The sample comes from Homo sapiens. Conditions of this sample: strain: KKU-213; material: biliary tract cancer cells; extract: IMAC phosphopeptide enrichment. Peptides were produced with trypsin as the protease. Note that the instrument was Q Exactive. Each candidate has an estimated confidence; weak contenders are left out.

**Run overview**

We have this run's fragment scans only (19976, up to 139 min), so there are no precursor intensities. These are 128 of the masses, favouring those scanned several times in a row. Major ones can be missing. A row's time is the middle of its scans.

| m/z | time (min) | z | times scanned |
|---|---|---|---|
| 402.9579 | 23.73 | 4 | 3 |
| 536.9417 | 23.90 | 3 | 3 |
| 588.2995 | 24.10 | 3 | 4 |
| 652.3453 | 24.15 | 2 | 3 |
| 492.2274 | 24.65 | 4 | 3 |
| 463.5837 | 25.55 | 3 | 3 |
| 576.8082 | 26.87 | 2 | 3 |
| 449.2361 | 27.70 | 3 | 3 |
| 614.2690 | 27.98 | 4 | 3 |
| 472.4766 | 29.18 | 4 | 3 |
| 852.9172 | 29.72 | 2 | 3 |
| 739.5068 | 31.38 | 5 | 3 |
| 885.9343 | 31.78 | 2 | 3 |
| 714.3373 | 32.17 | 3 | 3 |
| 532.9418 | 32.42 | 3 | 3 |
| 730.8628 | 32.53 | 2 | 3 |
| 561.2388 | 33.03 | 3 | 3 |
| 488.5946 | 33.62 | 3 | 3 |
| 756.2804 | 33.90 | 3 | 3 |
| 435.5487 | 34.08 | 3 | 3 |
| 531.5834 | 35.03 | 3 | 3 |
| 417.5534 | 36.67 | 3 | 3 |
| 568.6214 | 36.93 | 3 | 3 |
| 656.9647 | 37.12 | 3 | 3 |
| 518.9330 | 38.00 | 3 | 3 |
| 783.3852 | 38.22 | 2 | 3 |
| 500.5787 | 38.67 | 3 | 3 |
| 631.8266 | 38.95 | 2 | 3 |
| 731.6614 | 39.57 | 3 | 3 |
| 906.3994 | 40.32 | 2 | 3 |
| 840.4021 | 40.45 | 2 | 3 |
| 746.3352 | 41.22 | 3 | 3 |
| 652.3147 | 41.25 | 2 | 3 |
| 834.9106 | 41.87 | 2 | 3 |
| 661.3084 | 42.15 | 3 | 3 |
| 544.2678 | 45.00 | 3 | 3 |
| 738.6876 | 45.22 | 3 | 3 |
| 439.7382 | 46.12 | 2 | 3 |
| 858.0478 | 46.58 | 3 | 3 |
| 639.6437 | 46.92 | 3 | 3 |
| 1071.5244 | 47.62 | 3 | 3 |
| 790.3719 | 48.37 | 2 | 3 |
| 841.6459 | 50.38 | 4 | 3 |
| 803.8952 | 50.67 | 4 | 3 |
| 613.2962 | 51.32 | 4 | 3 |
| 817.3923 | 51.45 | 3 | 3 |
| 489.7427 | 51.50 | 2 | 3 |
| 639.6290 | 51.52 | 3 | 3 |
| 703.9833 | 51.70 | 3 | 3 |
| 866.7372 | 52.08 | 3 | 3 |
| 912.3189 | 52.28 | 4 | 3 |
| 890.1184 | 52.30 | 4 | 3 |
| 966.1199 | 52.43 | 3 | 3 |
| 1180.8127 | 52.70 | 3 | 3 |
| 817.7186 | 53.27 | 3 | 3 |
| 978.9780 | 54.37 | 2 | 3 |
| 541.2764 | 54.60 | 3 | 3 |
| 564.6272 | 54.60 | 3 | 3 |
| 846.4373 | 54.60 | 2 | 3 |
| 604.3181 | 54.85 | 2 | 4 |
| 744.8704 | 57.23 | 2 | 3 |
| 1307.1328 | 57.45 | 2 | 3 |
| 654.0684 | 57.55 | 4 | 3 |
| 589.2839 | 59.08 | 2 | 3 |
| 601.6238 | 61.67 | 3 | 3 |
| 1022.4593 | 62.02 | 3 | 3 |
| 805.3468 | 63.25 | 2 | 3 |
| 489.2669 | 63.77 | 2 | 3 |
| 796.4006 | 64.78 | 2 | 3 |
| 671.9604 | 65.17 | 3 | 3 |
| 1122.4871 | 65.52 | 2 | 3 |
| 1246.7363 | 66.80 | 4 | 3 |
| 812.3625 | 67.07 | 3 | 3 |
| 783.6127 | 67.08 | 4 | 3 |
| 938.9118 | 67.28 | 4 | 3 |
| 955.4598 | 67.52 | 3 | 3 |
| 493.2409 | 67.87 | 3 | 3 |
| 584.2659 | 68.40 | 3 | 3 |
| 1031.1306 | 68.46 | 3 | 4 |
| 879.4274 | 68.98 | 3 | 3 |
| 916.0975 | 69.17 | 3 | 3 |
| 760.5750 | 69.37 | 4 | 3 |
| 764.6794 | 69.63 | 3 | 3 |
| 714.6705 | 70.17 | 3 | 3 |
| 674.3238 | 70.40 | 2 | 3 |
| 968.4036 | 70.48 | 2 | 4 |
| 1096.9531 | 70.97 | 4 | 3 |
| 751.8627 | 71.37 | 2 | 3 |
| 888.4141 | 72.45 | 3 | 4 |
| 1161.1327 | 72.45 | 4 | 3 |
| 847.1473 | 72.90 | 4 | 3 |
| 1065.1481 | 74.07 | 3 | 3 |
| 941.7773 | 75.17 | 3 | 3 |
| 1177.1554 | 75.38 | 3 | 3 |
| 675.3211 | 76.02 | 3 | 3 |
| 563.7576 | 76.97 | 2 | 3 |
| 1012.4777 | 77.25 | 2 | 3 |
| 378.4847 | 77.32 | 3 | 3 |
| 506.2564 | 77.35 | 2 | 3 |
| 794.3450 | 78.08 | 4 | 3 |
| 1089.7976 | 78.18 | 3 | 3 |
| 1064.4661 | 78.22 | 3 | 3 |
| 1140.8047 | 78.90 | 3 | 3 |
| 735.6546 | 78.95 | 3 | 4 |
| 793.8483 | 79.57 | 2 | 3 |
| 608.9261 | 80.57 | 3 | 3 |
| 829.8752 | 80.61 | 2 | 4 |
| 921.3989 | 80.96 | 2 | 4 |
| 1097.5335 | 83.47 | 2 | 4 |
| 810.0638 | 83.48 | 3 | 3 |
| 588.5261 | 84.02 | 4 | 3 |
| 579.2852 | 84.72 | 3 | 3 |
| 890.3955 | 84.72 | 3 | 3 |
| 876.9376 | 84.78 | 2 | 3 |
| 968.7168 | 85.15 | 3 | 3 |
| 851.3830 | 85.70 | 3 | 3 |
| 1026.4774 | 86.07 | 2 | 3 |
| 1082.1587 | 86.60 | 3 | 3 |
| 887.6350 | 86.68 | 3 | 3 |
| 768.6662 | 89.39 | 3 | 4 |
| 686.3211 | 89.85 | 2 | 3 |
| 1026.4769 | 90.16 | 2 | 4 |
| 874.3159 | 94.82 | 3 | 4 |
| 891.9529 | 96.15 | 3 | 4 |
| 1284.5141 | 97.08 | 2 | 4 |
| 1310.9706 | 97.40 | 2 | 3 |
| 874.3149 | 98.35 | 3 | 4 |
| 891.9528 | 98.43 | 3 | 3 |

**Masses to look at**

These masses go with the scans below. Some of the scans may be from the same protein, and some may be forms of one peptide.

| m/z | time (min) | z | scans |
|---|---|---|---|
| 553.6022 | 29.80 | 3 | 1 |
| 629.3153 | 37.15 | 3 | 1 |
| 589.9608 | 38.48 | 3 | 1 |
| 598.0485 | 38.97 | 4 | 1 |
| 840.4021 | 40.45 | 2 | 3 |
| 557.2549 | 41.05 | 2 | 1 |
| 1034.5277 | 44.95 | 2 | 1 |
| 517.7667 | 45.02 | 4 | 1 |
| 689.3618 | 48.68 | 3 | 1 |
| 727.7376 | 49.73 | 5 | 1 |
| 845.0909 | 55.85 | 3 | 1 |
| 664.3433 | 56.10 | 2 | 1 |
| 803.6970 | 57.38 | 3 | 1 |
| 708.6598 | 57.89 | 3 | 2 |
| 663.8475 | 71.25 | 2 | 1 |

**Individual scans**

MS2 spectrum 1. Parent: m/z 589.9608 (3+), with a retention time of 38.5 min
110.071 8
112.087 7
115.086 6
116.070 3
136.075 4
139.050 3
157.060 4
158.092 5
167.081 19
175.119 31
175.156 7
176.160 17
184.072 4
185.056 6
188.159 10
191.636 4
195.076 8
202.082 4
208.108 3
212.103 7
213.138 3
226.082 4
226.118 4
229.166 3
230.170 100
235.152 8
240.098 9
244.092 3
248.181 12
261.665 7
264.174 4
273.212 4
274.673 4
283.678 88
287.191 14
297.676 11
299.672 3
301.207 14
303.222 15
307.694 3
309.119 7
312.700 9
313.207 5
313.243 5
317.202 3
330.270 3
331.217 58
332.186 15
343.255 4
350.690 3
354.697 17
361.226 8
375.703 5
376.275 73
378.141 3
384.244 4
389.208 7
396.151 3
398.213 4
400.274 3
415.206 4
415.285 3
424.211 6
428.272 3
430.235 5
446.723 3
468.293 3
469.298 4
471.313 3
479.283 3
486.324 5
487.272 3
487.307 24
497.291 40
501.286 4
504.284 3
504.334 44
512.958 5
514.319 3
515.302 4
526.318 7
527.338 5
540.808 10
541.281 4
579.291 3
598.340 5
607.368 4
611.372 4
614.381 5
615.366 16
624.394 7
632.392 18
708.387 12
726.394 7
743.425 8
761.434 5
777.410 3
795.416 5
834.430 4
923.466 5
Suggested sequence: [TMT6plex]-TPS[Phospho]PNSNEQQK[TMT6plex]
Match confidence: 0.90
Other candidates: [TMT6plex]-TPSPNS[Phospho]NEQQK[TMT6plex] [0.10]
Too few site-determining ions to place the modification firmly.
Peak identities (first sequence):
  376.275 y1 +K[TMT6plex]
  504.334 y2 +Q
  632.392 y3 +Q
  761.434 y4 +E
  331.217 b1 +[TMT6plex]-T
  428.272 b2 +P
  486.324 y2-H2O
  487.307 y2-NH3
  614.381 y3-H2O
  615.366 y3-NH3
  743.425 y4-H2O
  497.291 b3-H3PO4
  708.387 b5-H3PO4
  795.416 b6-H3PO4
  303.222 a1
  400.274 a2
  230.170 intact tag

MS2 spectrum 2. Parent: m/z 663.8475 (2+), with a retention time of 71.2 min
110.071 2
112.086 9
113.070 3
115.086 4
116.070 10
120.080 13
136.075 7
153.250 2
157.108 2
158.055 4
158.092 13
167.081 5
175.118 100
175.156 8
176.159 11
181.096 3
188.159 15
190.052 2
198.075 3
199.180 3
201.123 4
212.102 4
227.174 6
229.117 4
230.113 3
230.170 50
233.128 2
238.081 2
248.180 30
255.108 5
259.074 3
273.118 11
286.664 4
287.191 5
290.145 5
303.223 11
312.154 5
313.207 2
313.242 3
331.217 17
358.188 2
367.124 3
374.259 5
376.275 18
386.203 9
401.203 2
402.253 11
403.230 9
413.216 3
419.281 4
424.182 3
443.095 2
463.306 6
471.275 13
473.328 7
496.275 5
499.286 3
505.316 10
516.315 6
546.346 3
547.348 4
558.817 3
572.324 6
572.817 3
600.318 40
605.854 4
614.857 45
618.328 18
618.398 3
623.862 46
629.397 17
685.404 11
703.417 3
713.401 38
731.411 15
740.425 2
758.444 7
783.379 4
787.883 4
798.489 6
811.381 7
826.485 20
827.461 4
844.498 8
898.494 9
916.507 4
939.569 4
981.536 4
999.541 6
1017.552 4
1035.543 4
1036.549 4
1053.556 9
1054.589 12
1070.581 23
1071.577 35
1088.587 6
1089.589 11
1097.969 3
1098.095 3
Suggested sequence: [TMT6plex]-TAS[Phospho]ELLLDR
Match confidence: 0.99
Other candidates: none close
Peak identities:
  175.118 y1 +R
  290.145 y2 +D
  403.230 y3 +L
  516.315 y4 +L
  629.397 y5 +L
  758.444 y6 +E
  331.217 b1 +[TMT6plex]-T
  402.253 b2 +A
  811.381 b5 +S[Phospho]EL
  157.108 y1-H2O
  158.092 y1-NH3
  273.118 y2-NH3
  386.203 y3-NH3
  499.286 y4-NH3
  740.425 y6-H2O
  827.461 y7-H3PO4
  898.494 y8-H3PO4
  471.275 b3-H3PO4
  600.318 b4-H3PO4
  713.401 b5-H3PO4
  826.485 b6-H3PO4
  939.569 b7-H3PO4
  1054.589 b8-H3PO4
  303.223 a1
  374.259 a2
  783.379 a5
  614.857 precursor-H3PO4++
  199.180 int. LL-CO
  201.123 int. LD-CO
  227.174 int. LL
  229.117 int. LD
  112.086 imm(R-NH3)
  230.170 intact tag

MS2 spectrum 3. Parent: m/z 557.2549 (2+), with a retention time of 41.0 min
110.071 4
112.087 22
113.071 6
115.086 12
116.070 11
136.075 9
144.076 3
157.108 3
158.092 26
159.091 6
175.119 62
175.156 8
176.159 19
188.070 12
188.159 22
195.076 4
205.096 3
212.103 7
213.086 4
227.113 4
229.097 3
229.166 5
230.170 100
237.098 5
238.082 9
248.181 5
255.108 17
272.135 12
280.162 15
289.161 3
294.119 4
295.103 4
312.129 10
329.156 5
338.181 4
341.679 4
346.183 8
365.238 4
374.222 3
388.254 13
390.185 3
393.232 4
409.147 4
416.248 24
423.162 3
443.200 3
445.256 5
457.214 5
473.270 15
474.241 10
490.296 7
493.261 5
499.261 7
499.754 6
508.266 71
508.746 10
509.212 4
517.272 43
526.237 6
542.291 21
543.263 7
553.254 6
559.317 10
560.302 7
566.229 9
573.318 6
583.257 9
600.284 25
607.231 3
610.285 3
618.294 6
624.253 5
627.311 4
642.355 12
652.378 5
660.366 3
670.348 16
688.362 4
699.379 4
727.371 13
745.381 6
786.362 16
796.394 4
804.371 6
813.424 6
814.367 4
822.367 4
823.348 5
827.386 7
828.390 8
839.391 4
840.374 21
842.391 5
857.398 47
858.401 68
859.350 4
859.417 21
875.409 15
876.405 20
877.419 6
Suggested sequence: [TMT6plex]-WGS[Phospho]QGNR
Match confidence: 0.99
Other candidates: none close
Peak identities:
  175.119 y1 +R
  289.161 y2 +N
  346.183 y3 +G
  474.241 y4 +Q
  416.248 b1 +[TMT6plex]-W
  473.270 b2 +G
  157.108 y1-H2O
  158.092 y1-NH3
  272.135 y2-NH3
  329.156 y3-NH3
  457.214 y4-NH3
  543.263 y5-H3PO4
  600.284 y6-H3PO4
  542.291 b3-H3PO4
  670.348 b4-H3PO4
  727.371 b5-H3PO4
  388.254 a1
  508.266 precursor-H3PO4++
  112.087 imm(R-NH3)
  159.091 imm(W)
  230.170 intact tag

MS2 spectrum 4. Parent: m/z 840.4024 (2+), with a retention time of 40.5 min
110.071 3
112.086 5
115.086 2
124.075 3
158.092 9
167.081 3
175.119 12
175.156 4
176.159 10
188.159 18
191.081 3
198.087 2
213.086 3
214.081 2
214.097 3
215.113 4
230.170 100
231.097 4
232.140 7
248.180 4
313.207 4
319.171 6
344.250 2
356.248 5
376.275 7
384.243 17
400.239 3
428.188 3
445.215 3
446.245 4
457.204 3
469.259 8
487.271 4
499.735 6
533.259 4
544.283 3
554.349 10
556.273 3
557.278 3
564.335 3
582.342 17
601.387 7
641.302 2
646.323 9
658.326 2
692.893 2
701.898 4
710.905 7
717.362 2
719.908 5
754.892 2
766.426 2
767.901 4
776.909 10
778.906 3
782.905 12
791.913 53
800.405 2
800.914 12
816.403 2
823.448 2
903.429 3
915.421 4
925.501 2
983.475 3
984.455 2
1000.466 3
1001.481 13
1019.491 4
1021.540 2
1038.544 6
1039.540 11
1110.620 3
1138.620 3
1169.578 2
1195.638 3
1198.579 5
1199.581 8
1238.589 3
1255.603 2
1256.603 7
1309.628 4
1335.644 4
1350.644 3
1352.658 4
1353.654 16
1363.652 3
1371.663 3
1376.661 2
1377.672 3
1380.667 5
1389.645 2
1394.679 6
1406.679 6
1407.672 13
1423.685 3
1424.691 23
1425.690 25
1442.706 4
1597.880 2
Suggested sequence: [TMT6plex]-PGPTPSGTNVGS[Phospho]SGR
Match confidence: 0.90
Other candidates: [TMT6plex]-PGPTPSGTNVGSS[Phospho]GR [0.05]
Too few site-determining ions to place the modification firmly.
Peak identities (first sequence):
  175.119 y1 +R
  232.140 y2 +G
  319.171 y3 +S
  384.243 b2 +[TMT6plex]-PG
  582.342 b4 +PT
  766.426 b6 +PS
  823.448 b7 +G
  1038.544 b9 +TN
  158.092 y1-NH3
  215.113 y2-NH3
  445.215 y5-H3PO4
  544.283 y6-H3PO4
  658.326 y7-H3PO4
  903.429 y10-H3PO4
  1198.579 y13-H3PO4
  1255.603 y14-H3PO4
  564.335 b4-H2O
  356.248 a2
  554.349 a4
  112.086 imm(R-NH3)
  230.170 intact tag

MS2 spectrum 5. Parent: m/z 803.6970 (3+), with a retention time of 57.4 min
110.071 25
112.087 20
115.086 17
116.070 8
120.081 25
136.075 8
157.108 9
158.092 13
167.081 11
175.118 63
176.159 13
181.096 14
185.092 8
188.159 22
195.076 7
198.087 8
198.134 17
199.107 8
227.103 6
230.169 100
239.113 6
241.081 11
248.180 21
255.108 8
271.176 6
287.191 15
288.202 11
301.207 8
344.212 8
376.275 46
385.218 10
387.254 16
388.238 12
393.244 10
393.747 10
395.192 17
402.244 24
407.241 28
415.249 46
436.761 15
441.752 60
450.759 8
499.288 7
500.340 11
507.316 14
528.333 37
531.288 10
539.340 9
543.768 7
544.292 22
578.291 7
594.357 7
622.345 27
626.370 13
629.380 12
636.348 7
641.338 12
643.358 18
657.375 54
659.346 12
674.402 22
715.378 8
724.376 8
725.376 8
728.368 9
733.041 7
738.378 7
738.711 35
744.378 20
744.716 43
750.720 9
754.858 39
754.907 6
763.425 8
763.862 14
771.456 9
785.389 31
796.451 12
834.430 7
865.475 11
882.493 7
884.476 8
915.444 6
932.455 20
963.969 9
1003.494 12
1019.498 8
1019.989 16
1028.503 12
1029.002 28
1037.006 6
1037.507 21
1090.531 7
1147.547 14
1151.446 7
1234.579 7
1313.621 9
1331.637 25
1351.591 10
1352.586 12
Suggested sequence: [TMT6plex]-GQLERS[Phospho]PSGSAFGS[Phospho]QENLR
Match confidence: 0.99
Other candidates: none close
Peak identities:
  175.118 y1 +R
  288.202 y2 +L
  402.244 y3 +N
  531.288 y4 +E
  659.346 y5 +Q
  287.191 b1 +[TMT6plex]-G
  415.249 b2 +Q
  528.333 b3 +L
  657.375 b4 +E
  407.241 b5++ +R
  763.862 b12++
  157.108 y1-H2O
  158.092 y1-NH3
  271.176 y2-NH3
  385.218 y3-NH3
  641.338 y5-H2O
  728.368 y6-H3PO4
  785.389 y7-H3PO4
  932.455 y8-H3PO4
  1003.494 y9-H3PO4
  1090.531 y10-H3PO4
  1234.579 y12-H3PO4
  1331.637 y13-H3PO4
  796.451 b5-NH3
  882.493 b6-H3PO4
  441.752 b6-H3PO4++
  754.858 b12-H2O++
  387.254 a2
  500.340 a3
  629.380 a4
  112.087 imm(R-NH3)
  120.081 imm(F)
  230.169 intact tag

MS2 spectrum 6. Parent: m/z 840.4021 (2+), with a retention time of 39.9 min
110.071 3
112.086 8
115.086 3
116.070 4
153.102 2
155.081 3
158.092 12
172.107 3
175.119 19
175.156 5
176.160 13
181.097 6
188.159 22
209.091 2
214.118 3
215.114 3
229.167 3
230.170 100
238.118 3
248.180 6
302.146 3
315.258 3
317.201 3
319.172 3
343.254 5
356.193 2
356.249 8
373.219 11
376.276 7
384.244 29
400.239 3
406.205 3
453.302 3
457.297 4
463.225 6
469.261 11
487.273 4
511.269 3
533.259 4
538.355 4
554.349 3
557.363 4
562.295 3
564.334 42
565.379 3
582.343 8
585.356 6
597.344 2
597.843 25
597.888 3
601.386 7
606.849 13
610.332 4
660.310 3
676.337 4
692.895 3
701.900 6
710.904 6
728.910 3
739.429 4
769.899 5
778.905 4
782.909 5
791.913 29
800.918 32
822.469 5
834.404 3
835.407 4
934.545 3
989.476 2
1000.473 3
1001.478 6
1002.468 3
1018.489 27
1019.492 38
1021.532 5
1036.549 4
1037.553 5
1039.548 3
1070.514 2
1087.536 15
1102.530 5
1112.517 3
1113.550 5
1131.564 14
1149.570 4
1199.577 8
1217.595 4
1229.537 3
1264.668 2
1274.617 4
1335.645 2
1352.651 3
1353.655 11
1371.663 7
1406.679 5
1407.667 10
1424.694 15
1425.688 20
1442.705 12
The same precursor as scan 4. A modification may sit on another residue here, which would move the fragments between the two sites. Shared peaks include that scan's b2, y1 and y3.
Suggested sequence: [TMT6plex]-PGPT[Phospho]PSGTNVGSSGR
Match confidence: 0.98
Other candidates: none close
Peak identities:
  175.119 y1 +R
  319.172 y3 +SG
  406.205 y4 +S
  463.225 y5 +G
  562.295 y6 +V
  676.337 y7 +N
  834.404 y9 +GT
  1018.489 y11 +PS
  384.244 b2 +[TMT6plex]-PG
  158.092 y1-NH3
  215.114 y2-NH3
  302.146 y3-NH3
  1000.473 y11-H2O
  564.334 b4-H3PO4
  356.249 a2
  453.302 a3
  112.086 imm(R-NH3)
  230.170 intact tag

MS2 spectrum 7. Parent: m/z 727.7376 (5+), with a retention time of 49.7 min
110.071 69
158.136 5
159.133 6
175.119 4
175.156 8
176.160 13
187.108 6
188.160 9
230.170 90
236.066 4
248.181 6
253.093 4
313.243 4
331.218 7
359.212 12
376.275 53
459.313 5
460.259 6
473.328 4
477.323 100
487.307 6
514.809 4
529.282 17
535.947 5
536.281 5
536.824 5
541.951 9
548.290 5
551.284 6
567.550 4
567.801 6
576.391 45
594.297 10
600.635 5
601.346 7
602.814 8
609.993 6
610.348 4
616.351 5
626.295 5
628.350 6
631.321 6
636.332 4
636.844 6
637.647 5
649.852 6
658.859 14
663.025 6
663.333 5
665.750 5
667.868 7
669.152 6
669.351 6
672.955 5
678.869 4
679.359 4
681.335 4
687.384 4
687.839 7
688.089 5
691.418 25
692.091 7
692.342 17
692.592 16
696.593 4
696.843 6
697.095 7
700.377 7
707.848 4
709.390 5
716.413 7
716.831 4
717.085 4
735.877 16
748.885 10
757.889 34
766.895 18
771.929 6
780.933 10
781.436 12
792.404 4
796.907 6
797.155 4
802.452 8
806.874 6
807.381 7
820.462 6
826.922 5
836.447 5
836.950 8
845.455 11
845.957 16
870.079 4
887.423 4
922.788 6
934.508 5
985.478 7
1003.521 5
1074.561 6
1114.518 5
Suggested sequence: [TMT6plex]-ETS[Phospho]VSK[TMT6plex]EDT[Phospho]DHEEK[TMT6plex]AS[Phospho]NEDVTK[TMT6plex]
Match confidence: 0.80
Other candidates: [TMT6plex]-ETSVS[Phospho]K[TMT6plex]EDT[Phospho]DHEEK[TMT6plex]AS[Phospho]NEDVTK[TMT6plex] [0.15]
Too few site-determining ions to place the modification firmly.
Peak identities (first sequence):
  376.275 y1 +K[TMT6plex]
  477.323 y2 +T
  576.391 y3 +V
  691.418 y4 +D
  820.462 y5 +E
  934.508 y6 +N
  359.212 b1 +[TMT6plex]-E
  460.259 b2 +T
  707.848 b8++
  459.313 y2-H2O
  802.452 y5-H2O
  1003.521 y7-H3PO4
  1074.561 y8-H3PO4
  716.413 y9-H3PO4++
  780.933 y10-H3PO4++
  845.455 y11-H3PO4++
  529.282 b3-H3PO4
  628.350 b4-H3PO4
  536.824 b6-H3PO4++
  601.346 b7-H3PO4++
  658.859 b8-H3PO4++
  806.874 b10-H3PO4++
  331.218 a1
  187.108 int. VS
  253.093 int. DH
  487.307 int. K[TMT6plex]E
  616.351 int. EEK[TMT6plex]
  687.384 int. EEK[TMT6plex]A
  110.071 imm(H)
  230.170 intact tag
  781.436 y10-H3PO4++ isotope
  807.381 b10-H3PO4++ isotope
  845.957 y11-H3PO4++ isotope

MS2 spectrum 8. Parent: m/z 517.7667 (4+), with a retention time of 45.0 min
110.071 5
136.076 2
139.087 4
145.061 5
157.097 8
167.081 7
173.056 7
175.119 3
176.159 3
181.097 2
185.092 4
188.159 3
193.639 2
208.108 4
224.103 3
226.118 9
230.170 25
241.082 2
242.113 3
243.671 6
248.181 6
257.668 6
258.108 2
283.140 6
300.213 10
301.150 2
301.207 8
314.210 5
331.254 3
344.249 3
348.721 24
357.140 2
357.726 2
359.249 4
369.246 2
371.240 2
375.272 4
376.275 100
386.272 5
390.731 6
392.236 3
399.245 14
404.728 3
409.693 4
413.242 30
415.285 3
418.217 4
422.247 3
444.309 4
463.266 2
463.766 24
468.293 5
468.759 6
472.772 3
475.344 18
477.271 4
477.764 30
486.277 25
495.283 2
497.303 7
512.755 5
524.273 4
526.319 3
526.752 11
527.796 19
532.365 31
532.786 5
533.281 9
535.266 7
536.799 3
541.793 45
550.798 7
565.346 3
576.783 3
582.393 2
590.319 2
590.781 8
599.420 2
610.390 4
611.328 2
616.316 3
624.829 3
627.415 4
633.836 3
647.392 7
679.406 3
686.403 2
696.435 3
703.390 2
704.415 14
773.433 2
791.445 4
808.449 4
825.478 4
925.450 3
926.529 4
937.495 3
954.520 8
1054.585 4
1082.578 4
Suggested sequence: [TMT6plex]-RQLS[Phospho]EEQPSGNGVK[TMT6plex] via the M+1 peak
Match confidence: 0.99
Other candidates: none close
Peak identities:
  376.275 y1 +K[TMT6plex]
  475.344 y2 +V
  532.365 y3 +G
  386.272 b1 +[TMT6plex]-R
  193.639 b1++
  257.668 b2++ +Q
  627.415 b3 +L
  314.210 b3++
  526.752 b6++ +S[Phospho]EE
  590.781 b7++ +Q
  359.249 y1-NH3
  686.403 y5-NH3
  773.433 y6-NH3
  497.303 b2-NH3
  610.390 b3-NH3
  696.435 b4-H3PO4
  348.721 b4-H3PO4++
  825.478 b5-H3PO4
  413.242 b5-H3PO4++
  954.520 b6-H3PO4
  477.764 b6-H3PO4++
  1082.578 b7-H3PO4
  541.793 b7-H3PO4++
  590.319 b8-H3PO4++
  633.836 b9-H3PO4++
  599.420 a3
  145.061 int. SG
  157.097 int. GV
  167.081 int. PS-H2O
  185.092 int. PS
  224.103 int. PSG-H2O
  226.118 int. QP
  242.113 int. PSG
  258.108 int. EQ
  230.170 intact tag

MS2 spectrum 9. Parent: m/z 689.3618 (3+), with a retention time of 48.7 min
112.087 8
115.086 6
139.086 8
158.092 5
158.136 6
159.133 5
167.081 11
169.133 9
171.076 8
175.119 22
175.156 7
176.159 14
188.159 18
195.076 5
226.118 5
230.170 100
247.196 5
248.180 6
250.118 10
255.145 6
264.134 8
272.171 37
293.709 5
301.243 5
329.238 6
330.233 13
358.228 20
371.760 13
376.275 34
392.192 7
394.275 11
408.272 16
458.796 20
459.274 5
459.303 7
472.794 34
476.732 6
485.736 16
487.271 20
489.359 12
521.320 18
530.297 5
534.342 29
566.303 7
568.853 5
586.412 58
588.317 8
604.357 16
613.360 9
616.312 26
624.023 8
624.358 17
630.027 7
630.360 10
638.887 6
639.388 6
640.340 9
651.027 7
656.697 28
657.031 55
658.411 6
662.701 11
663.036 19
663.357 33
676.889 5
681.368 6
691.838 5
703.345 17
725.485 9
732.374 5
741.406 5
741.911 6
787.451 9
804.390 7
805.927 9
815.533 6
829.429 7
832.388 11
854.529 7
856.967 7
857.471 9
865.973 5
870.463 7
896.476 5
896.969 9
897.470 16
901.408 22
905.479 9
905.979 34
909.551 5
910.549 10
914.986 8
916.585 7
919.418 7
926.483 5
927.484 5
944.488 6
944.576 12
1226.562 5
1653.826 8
Suggested sequence: [TMT6plex]-QEESES[Phospho]PVERPLK[TMT6plex]
Match confidence: 0.90
Other candidates: none close
Peak identities:
  376.275 y1 +K[TMT6plex]
  489.359 y2 +L
  586.412 y3 +P
  293.709 y3++
  371.760 y4++ +R
  534.342 y7++ +PVE
  358.228 b1 +[TMT6plex]-Q
  487.271 b2 +E
  616.312 b3 +E
  703.345 b4 +S
  832.388 b5 +E
  725.485 y4-NH3
  854.529 y5-NH3
  568.853 y8-H3PO4++
  676.889 y10-H3PO4++
  741.406 y11-H3PO4++
  805.927 y12-H3PO4++
  901.408 b6-H3PO4
  1226.562 b9-H3PO4
  691.838 b10-H3PO4++
  330.233 a1
  459.274 a2
  588.317 a3
  804.390 a5
  656.697 precursor-H3PO4+++
  112.087 imm(R-NH3)
  230.170 intact tag
  657.031 precursor-H3PO4+++ isotope
  741.911 y11-H3PO4++ isotope

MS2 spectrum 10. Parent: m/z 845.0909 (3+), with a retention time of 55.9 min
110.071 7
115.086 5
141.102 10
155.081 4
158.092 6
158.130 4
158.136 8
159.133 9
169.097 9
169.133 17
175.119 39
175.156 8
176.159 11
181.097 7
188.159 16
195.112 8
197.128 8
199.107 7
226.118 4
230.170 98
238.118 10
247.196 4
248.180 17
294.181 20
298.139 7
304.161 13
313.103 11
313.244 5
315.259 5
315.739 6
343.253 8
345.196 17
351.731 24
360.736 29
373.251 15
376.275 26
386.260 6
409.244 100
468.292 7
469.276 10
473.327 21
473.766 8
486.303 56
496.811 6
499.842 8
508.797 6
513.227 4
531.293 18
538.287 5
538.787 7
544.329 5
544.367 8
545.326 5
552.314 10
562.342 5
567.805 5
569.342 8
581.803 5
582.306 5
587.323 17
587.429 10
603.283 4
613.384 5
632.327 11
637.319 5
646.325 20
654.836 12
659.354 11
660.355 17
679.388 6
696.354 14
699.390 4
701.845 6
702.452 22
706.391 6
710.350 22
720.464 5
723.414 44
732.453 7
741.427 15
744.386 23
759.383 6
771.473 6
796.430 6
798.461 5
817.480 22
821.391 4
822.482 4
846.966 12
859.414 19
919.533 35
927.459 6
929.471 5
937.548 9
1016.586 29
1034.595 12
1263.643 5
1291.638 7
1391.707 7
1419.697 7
Suggested sequence: [TMT6plex]-K[TMT6plex]DN[Deamidated]EES[Phospho]EQPPVPGTPTLR
Match confidence: 0.80
Other candidates: other [0.20]
Peak identities:
  175.119 y1 +R
  486.303 y4 +PTL
  294.181 y5++ +T
  741.427 y7 +PG
  937.548 y9 +PV
  469.276 y9++
  1034.595 y10 +P
  587.429 b1 +[TMT6plex]-K[TMT6plex]
  702.452 b2 +D
  351.731 b2++
  817.480 b3 +N[Deamidated]
  409.244 b3++
  473.766 b4++ +E
  538.287 b5++ +E
  158.092 y1-NH3
  468.292 y4-H2O
  569.342 y5-H2O
  723.414 y7-H2O
  822.482 y8-H2O
  919.533 y9-H2O
  1016.586 y10-H2O
  508.797 y10-H2O++
  637.319 b7-H3PO4++
  230.170 intact tag

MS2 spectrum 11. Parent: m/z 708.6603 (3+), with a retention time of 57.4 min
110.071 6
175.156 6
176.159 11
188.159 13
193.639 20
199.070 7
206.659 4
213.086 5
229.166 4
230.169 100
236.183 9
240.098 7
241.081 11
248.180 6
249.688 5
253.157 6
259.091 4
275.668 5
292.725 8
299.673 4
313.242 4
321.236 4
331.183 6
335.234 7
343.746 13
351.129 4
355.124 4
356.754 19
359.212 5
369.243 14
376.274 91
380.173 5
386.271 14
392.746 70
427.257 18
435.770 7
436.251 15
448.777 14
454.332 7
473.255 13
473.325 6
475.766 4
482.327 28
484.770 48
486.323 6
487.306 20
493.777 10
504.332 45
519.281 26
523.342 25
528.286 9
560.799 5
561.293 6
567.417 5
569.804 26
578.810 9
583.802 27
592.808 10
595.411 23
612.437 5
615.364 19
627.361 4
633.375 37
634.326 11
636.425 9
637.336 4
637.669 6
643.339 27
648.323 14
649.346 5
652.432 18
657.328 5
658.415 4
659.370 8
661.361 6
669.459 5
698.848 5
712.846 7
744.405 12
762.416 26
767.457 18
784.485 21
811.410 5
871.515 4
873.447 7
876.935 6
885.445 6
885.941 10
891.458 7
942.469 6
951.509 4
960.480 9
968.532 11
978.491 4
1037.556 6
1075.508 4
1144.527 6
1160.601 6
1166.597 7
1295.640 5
Suggested sequence: [TMT6plex]-RLLGDS[Phospho]DS[Phospho]EEEQK[TMT6plex]
Match confidence: 0.99
Other candidates: none close
Peak identities:
  376.274 y1 +K[TMT6plex]
  504.332 y2 +Q
  633.375 y3 +E
  762.416 y4 +E
  891.458 y5 +E
  386.271 b1 +[TMT6plex]-R
  193.639 b1++
  612.437 b3 +LL
  669.459 b4 +G
  335.234 b4++
  784.485 b5 +D
  392.746 b5++
  486.323 y2-H2O
  487.306 y2-NH3
  615.364 y3-H2O
  744.405 y4-H2O
  873.447 y5-H2O
  960.480 y6-H3PO4
  1075.508 y7-H3PO4
  482.327 b2-NH3
  595.411 b3-NH3
  652.432 b4-NH3
  767.457 b5-NH3
  427.257 b6-H3PO4++
  968.532 b7-H3PO4
  484.770 b7-H3PO4++
  241.081 int. EE-H2O
  259.091 int. EE
  230.169 intact tag

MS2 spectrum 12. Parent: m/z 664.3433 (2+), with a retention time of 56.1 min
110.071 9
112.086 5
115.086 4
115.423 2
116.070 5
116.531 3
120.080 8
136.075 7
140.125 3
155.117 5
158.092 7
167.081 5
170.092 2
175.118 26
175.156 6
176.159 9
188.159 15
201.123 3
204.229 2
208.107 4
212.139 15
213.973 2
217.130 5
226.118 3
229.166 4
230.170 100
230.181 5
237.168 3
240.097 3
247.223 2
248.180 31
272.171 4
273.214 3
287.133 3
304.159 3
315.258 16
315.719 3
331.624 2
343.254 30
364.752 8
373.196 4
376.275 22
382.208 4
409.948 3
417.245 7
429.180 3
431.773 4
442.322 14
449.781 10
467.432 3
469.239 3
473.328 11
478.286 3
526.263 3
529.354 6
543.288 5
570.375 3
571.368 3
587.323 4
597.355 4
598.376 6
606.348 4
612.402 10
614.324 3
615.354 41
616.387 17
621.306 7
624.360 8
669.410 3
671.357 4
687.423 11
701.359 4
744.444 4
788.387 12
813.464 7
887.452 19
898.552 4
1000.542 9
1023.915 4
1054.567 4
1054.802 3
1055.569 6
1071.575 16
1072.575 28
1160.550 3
Suggested sequence: [TMT6plex]-IVSSAGS[Phospho]LER
Match confidence: 0.99
Other candidates: none close
Peak identities:
  175.118 y1 +R
  304.159 y2 +E
  417.245 y3 +L
  343.254 b1 +[TMT6plex]-I
  442.322 b2 +V
  529.354 b3 +S
  616.387 b4 +S
  687.423 b5 +A
  744.444 b6 +G
  158.092 y1-NH3
  287.133 y2-NH3
  543.288 y5-H3PO4
  614.324 y6-H3PO4
  701.359 y7-H3PO4
  788.387 y8-H3PO4
  887.452 y9-H3PO4
  598.376 b4-H2O
  669.410 b5-H2O
  813.464 b7-H3PO4
  315.258 a1
  615.354 precursor-H3PO4++
  112.086 imm(R-NH3)
  230.170 intact tag

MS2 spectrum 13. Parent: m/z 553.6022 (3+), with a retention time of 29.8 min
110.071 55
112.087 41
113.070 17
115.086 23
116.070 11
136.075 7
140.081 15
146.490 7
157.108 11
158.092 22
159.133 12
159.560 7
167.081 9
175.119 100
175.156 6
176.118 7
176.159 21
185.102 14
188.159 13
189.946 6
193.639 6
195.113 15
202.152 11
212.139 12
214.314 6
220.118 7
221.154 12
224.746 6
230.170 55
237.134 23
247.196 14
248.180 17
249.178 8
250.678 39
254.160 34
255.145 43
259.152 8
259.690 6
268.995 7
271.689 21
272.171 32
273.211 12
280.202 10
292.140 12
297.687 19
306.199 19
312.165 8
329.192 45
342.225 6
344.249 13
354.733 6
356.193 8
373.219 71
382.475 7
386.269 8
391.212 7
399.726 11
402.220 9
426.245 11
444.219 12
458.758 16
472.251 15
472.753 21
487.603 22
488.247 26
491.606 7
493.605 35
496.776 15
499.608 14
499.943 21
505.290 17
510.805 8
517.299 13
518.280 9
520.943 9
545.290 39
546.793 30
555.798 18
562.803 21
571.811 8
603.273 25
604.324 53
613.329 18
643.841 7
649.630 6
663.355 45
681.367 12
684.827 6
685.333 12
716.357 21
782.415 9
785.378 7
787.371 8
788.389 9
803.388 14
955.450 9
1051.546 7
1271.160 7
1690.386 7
Suggested sequence: [TMT6plex]-RRS[Phospho]M[Oxidation]SIDDTPR
Match confidence: 0.95
Other candidates: none close
Peak identities:
  175.119 y1 +R
  272.171 y2 +P
  373.219 y3 +T
  488.247 y4 +D
  603.273 y5 +D
  716.357 y6 +I
  803.388 y7 +S
  386.269 b1 +[TMT6plex]-R
  193.639 b1++
  271.689 b2++ +R
  157.108 y1-H2O
  158.092 y1-NH3
  254.160 y2-H2O
  255.145 y2-NH3
  356.193 y3-NH3
  785.378 y7-H2O
  306.199 b3-H3PO4++
  520.943 precursor-H3PO4+++
  112.087 imm(R-NH3)
  230.170 intact tag

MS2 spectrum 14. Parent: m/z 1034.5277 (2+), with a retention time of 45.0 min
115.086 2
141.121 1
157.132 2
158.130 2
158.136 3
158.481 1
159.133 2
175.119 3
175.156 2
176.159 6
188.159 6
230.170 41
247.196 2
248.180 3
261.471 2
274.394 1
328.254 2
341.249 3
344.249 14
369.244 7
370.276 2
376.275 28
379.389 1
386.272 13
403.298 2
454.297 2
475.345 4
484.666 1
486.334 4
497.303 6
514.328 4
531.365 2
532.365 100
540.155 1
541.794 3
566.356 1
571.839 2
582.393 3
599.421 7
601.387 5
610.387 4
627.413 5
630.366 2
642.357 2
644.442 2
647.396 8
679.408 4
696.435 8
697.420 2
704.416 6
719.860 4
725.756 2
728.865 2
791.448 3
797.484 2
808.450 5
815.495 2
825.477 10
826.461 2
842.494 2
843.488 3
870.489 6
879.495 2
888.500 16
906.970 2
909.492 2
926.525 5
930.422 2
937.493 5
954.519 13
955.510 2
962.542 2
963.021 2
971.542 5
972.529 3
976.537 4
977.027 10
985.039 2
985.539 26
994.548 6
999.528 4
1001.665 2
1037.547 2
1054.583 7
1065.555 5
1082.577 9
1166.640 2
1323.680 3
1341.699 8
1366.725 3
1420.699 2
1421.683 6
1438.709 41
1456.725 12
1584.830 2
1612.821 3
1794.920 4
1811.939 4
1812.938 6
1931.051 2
Suggested sequence: [TMT6plex]-RQLSEEQPS[Phospho]GN[Deamidated]GVK[TMT6plex]
Match confidence: 0.90
Other candidates: none close
Peak identities:
  376.275 y1 +K[TMT6plex]
  475.345 y2 +V
  532.365 y3 +G
  647.396 y4 +N[Deamidated]
  704.416 y5 +G
  386.272 b1 +[TMT6plex]-R
  514.328 b2 +Q
  627.413 b3 +L
  843.488 b5 +SE
  972.529 b6 +E
  630.366 y4-NH3
  870.489 y7-H3PO4
  497.303 b2-NH3
  610.387 b3-NH3
  696.435 b4-H2O
  697.420 b4-NH3
  825.477 b5-H2O
  826.461 b5-NH3
  954.519 b6-H2O
  955.510 b6-NH3
  1082.577 b7-H2O
  541.794 b7-H2O++
  1323.680 b10-H3PO4
  1438.709 b11-H3PO4
  719.860 b11-H3PO4++
  486.334 a2
  599.421 a3
  815.495 a5
  985.539 precursor-H3PO4++
  230.170 intact tag

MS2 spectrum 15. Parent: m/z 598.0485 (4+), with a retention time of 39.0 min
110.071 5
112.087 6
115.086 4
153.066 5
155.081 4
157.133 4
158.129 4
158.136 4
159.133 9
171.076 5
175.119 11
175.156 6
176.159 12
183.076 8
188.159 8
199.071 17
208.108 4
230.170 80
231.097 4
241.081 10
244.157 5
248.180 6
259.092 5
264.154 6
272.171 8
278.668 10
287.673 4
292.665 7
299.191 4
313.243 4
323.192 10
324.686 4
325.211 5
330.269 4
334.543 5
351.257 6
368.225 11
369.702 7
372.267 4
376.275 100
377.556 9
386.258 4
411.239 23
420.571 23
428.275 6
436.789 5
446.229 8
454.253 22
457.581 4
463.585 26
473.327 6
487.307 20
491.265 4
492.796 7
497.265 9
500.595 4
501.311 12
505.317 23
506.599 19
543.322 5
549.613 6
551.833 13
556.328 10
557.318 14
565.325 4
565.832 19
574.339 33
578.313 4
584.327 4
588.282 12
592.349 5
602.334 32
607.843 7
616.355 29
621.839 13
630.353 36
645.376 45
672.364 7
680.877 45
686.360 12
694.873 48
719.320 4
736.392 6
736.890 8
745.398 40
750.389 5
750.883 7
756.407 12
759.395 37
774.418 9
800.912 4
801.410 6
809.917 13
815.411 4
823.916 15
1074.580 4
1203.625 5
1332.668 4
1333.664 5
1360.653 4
Suggested sequence: [TMT6plex]-K[TMT6plex]REEEEEEEAS[Phospho]EK[TMT6plex]
Match confidence: 0.99
Other candidates: none close
Peak identities:
  376.275 y1 +K[TMT6plex]
  505.317 y2 +E
  372.267 b2++ +[TMT6plex]-K[TMT6plex]R
  436.789 b3++ +E
  501.311 b4++ +E
  334.543 b4+++
  565.832 b5++ +E
  377.556 b5+++
  630.353 b6++ +E
  420.571 b6+++
  694.873 b7++ +E
  463.585 b7+++
  759.395 b8++ +E
  506.599 b8+++
  823.916 b9++ +E
  549.613 b9+++
  487.307 y2-H2O
  244.157 y2-H2O++
  574.339 y3-H3PO4
  287.673 y3-H3PO4++
  645.376 y4-H3PO4
  323.192 y4-H3PO4++
  774.418 y5-H3PO4
  428.275 b3-NH3++
  492.796 b4-NH3++
  557.318 b5-NH3++
  621.839 b6-NH3++
  686.360 b7-NH3++
  750.389 b8-H2O++
  750.883 b8-NH3++
  815.411 b9-NH3++
  231.097 int. EE-CO
  241.081 int. EE-H2O
  259.092 int. EE
  112.087 imm(R-NH3)
  230.170 intact tag

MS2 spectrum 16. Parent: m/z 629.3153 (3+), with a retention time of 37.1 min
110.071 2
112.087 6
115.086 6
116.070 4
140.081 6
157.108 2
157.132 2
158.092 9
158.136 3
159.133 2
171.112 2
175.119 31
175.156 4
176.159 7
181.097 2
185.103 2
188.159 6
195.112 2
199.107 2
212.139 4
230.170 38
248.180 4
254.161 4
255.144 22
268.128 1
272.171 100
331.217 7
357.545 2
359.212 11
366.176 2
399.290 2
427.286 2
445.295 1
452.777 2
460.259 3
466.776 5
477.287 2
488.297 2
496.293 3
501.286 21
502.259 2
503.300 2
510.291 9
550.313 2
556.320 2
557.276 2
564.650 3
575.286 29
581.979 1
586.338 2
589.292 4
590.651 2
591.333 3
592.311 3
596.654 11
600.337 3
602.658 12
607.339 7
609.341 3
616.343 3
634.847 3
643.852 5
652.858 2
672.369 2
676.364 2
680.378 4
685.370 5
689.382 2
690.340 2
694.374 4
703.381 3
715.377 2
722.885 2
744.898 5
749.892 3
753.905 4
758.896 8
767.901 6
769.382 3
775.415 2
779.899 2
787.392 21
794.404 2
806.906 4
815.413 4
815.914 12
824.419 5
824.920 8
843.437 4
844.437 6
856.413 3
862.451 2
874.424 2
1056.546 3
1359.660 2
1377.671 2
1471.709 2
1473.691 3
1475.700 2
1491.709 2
Suggested sequence: [TMT6plex]-ETDK[TMT6plex]S[Phospho]PTSTEPR
Match confidence: 0.99
Other candidates: none close
Peak identities:
  175.119 y1 +R
  272.171 y2 +P
  502.259 y4 +TE
  589.292 y5 +S
  690.340 y6 +T
  787.392 y7 +P
  359.212 b1 +[TMT6plex]-E
  460.259 b2 +T
  575.286 b3 +D
  466.776 b4++ +K[TMT6plex]
  856.413 b11++
  157.108 y1-H2O
  158.092 y1-NH3
  254.161 y2-H2O
  255.144 y2-NH3
  769.382 y7-H2O
  607.339 y9-H3PO4++
  715.377 y11-H3PO4++
  557.276 b3-H2O
  501.286 b5-H3PO4++
  600.337 b7-H3PO4++
  643.852 b8-H3PO4++
  694.374 b9-H3PO4++
  758.896 b10-H3PO4++
  331.217 a1
  596.654 precursor-H3PO4+++
  171.112 int. PT-CO
  181.097 int. PT-H2O
  199.107 int. PT
  112.087 imm(R-NH3)
  230.170 intact tag

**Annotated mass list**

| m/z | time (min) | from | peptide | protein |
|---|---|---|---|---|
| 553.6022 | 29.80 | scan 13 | [TMT6plex]-RRS[Phospho]M[Oxidation]SIDDTPR | DOCK7 |
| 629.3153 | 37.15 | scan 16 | [TMT6plex]-ETDK[TMT6plex]S[Phospho]PTSTEPR | CCSAP |
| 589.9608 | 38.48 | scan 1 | [TMT6plex]-TPS[Phospho]PNSNEQQK[TMT6plex] (site uncertain) | DEF6 |
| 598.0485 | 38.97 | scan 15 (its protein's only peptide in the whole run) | [TMT6plex]-K[TMT6plex]REEEEEEEAS[Phospho]EK[TMT6plex] | DHX16 (rests on one peptide) |
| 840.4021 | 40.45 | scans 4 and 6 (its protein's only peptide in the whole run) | [TMT6plex]-PGPT[Phospho]PSGTNVGSSGR | SEC61B (rests on one peptide) |
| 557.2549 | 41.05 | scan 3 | [TMT6plex]-WGS[Phospho]QGNR | DEF6 |
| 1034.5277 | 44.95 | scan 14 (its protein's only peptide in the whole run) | [TMT6plex]-RQLSEEQPS[Phospho]GN[Deamidated]GVK[TMT6plex] | PCIF1 (rests on one peptide) |
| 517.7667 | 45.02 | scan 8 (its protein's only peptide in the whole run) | [TMT6plex]-RQLS[Phospho]EEQPSGNGVK[TMT6plex] via the M+1 peak | PCIF1 (rests on one peptide) |
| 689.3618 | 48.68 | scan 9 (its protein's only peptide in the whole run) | [TMT6plex]-QEESES[Phospho]PVERPLK[TMT6plex] | SRPK1 (rests on one peptide) |
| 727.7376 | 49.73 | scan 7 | [TMT6plex]-ETS[Phospho]VSK[TMT6plex]EDT[Phospho]DHEEK[TMT6plex]AS[Phospho]NEDVTK[TMT6plex] (site uncertain) | PSIP1 |
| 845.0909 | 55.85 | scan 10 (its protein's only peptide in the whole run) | [TMT6plex]-K[TMT6plex]DN[Deamidated]EES[Phospho]EQPPVPGTPTLR (uncertain) | ABCC4, if the peptide is right (rests on one peptide) |
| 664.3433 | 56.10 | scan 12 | [TMT6plex]-IVSSAGS[Phospho]LER | DOCK7 |
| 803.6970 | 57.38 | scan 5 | [TMT6plex]-GQLERS[Phospho]PSGSAFGS[Phospho]QENLR | a variant or close relative of DOCK7 |
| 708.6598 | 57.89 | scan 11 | [TMT6plex]-RLLGDS[Phospho]DS[Phospho]EEEQK[TMT6plex] | HIRIP3 |
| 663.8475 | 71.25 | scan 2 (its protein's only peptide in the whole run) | [TMT6plex]-TAS[Phospho]ELLLDR | PIEZO1 (rests on one peptide) |

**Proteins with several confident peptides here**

- Scans 1 and 3: 2 peptides of Differentially expressed in FDCP 6 homolog (DEF6, Q9H4E7). These scans cover residues 588-605 of its 631 residues.
- Scans 5, 12 and 13: 3 peptides of Dedicator of cytokinesis protein 7 (DOCK7, Q96N67) or of its close relatives.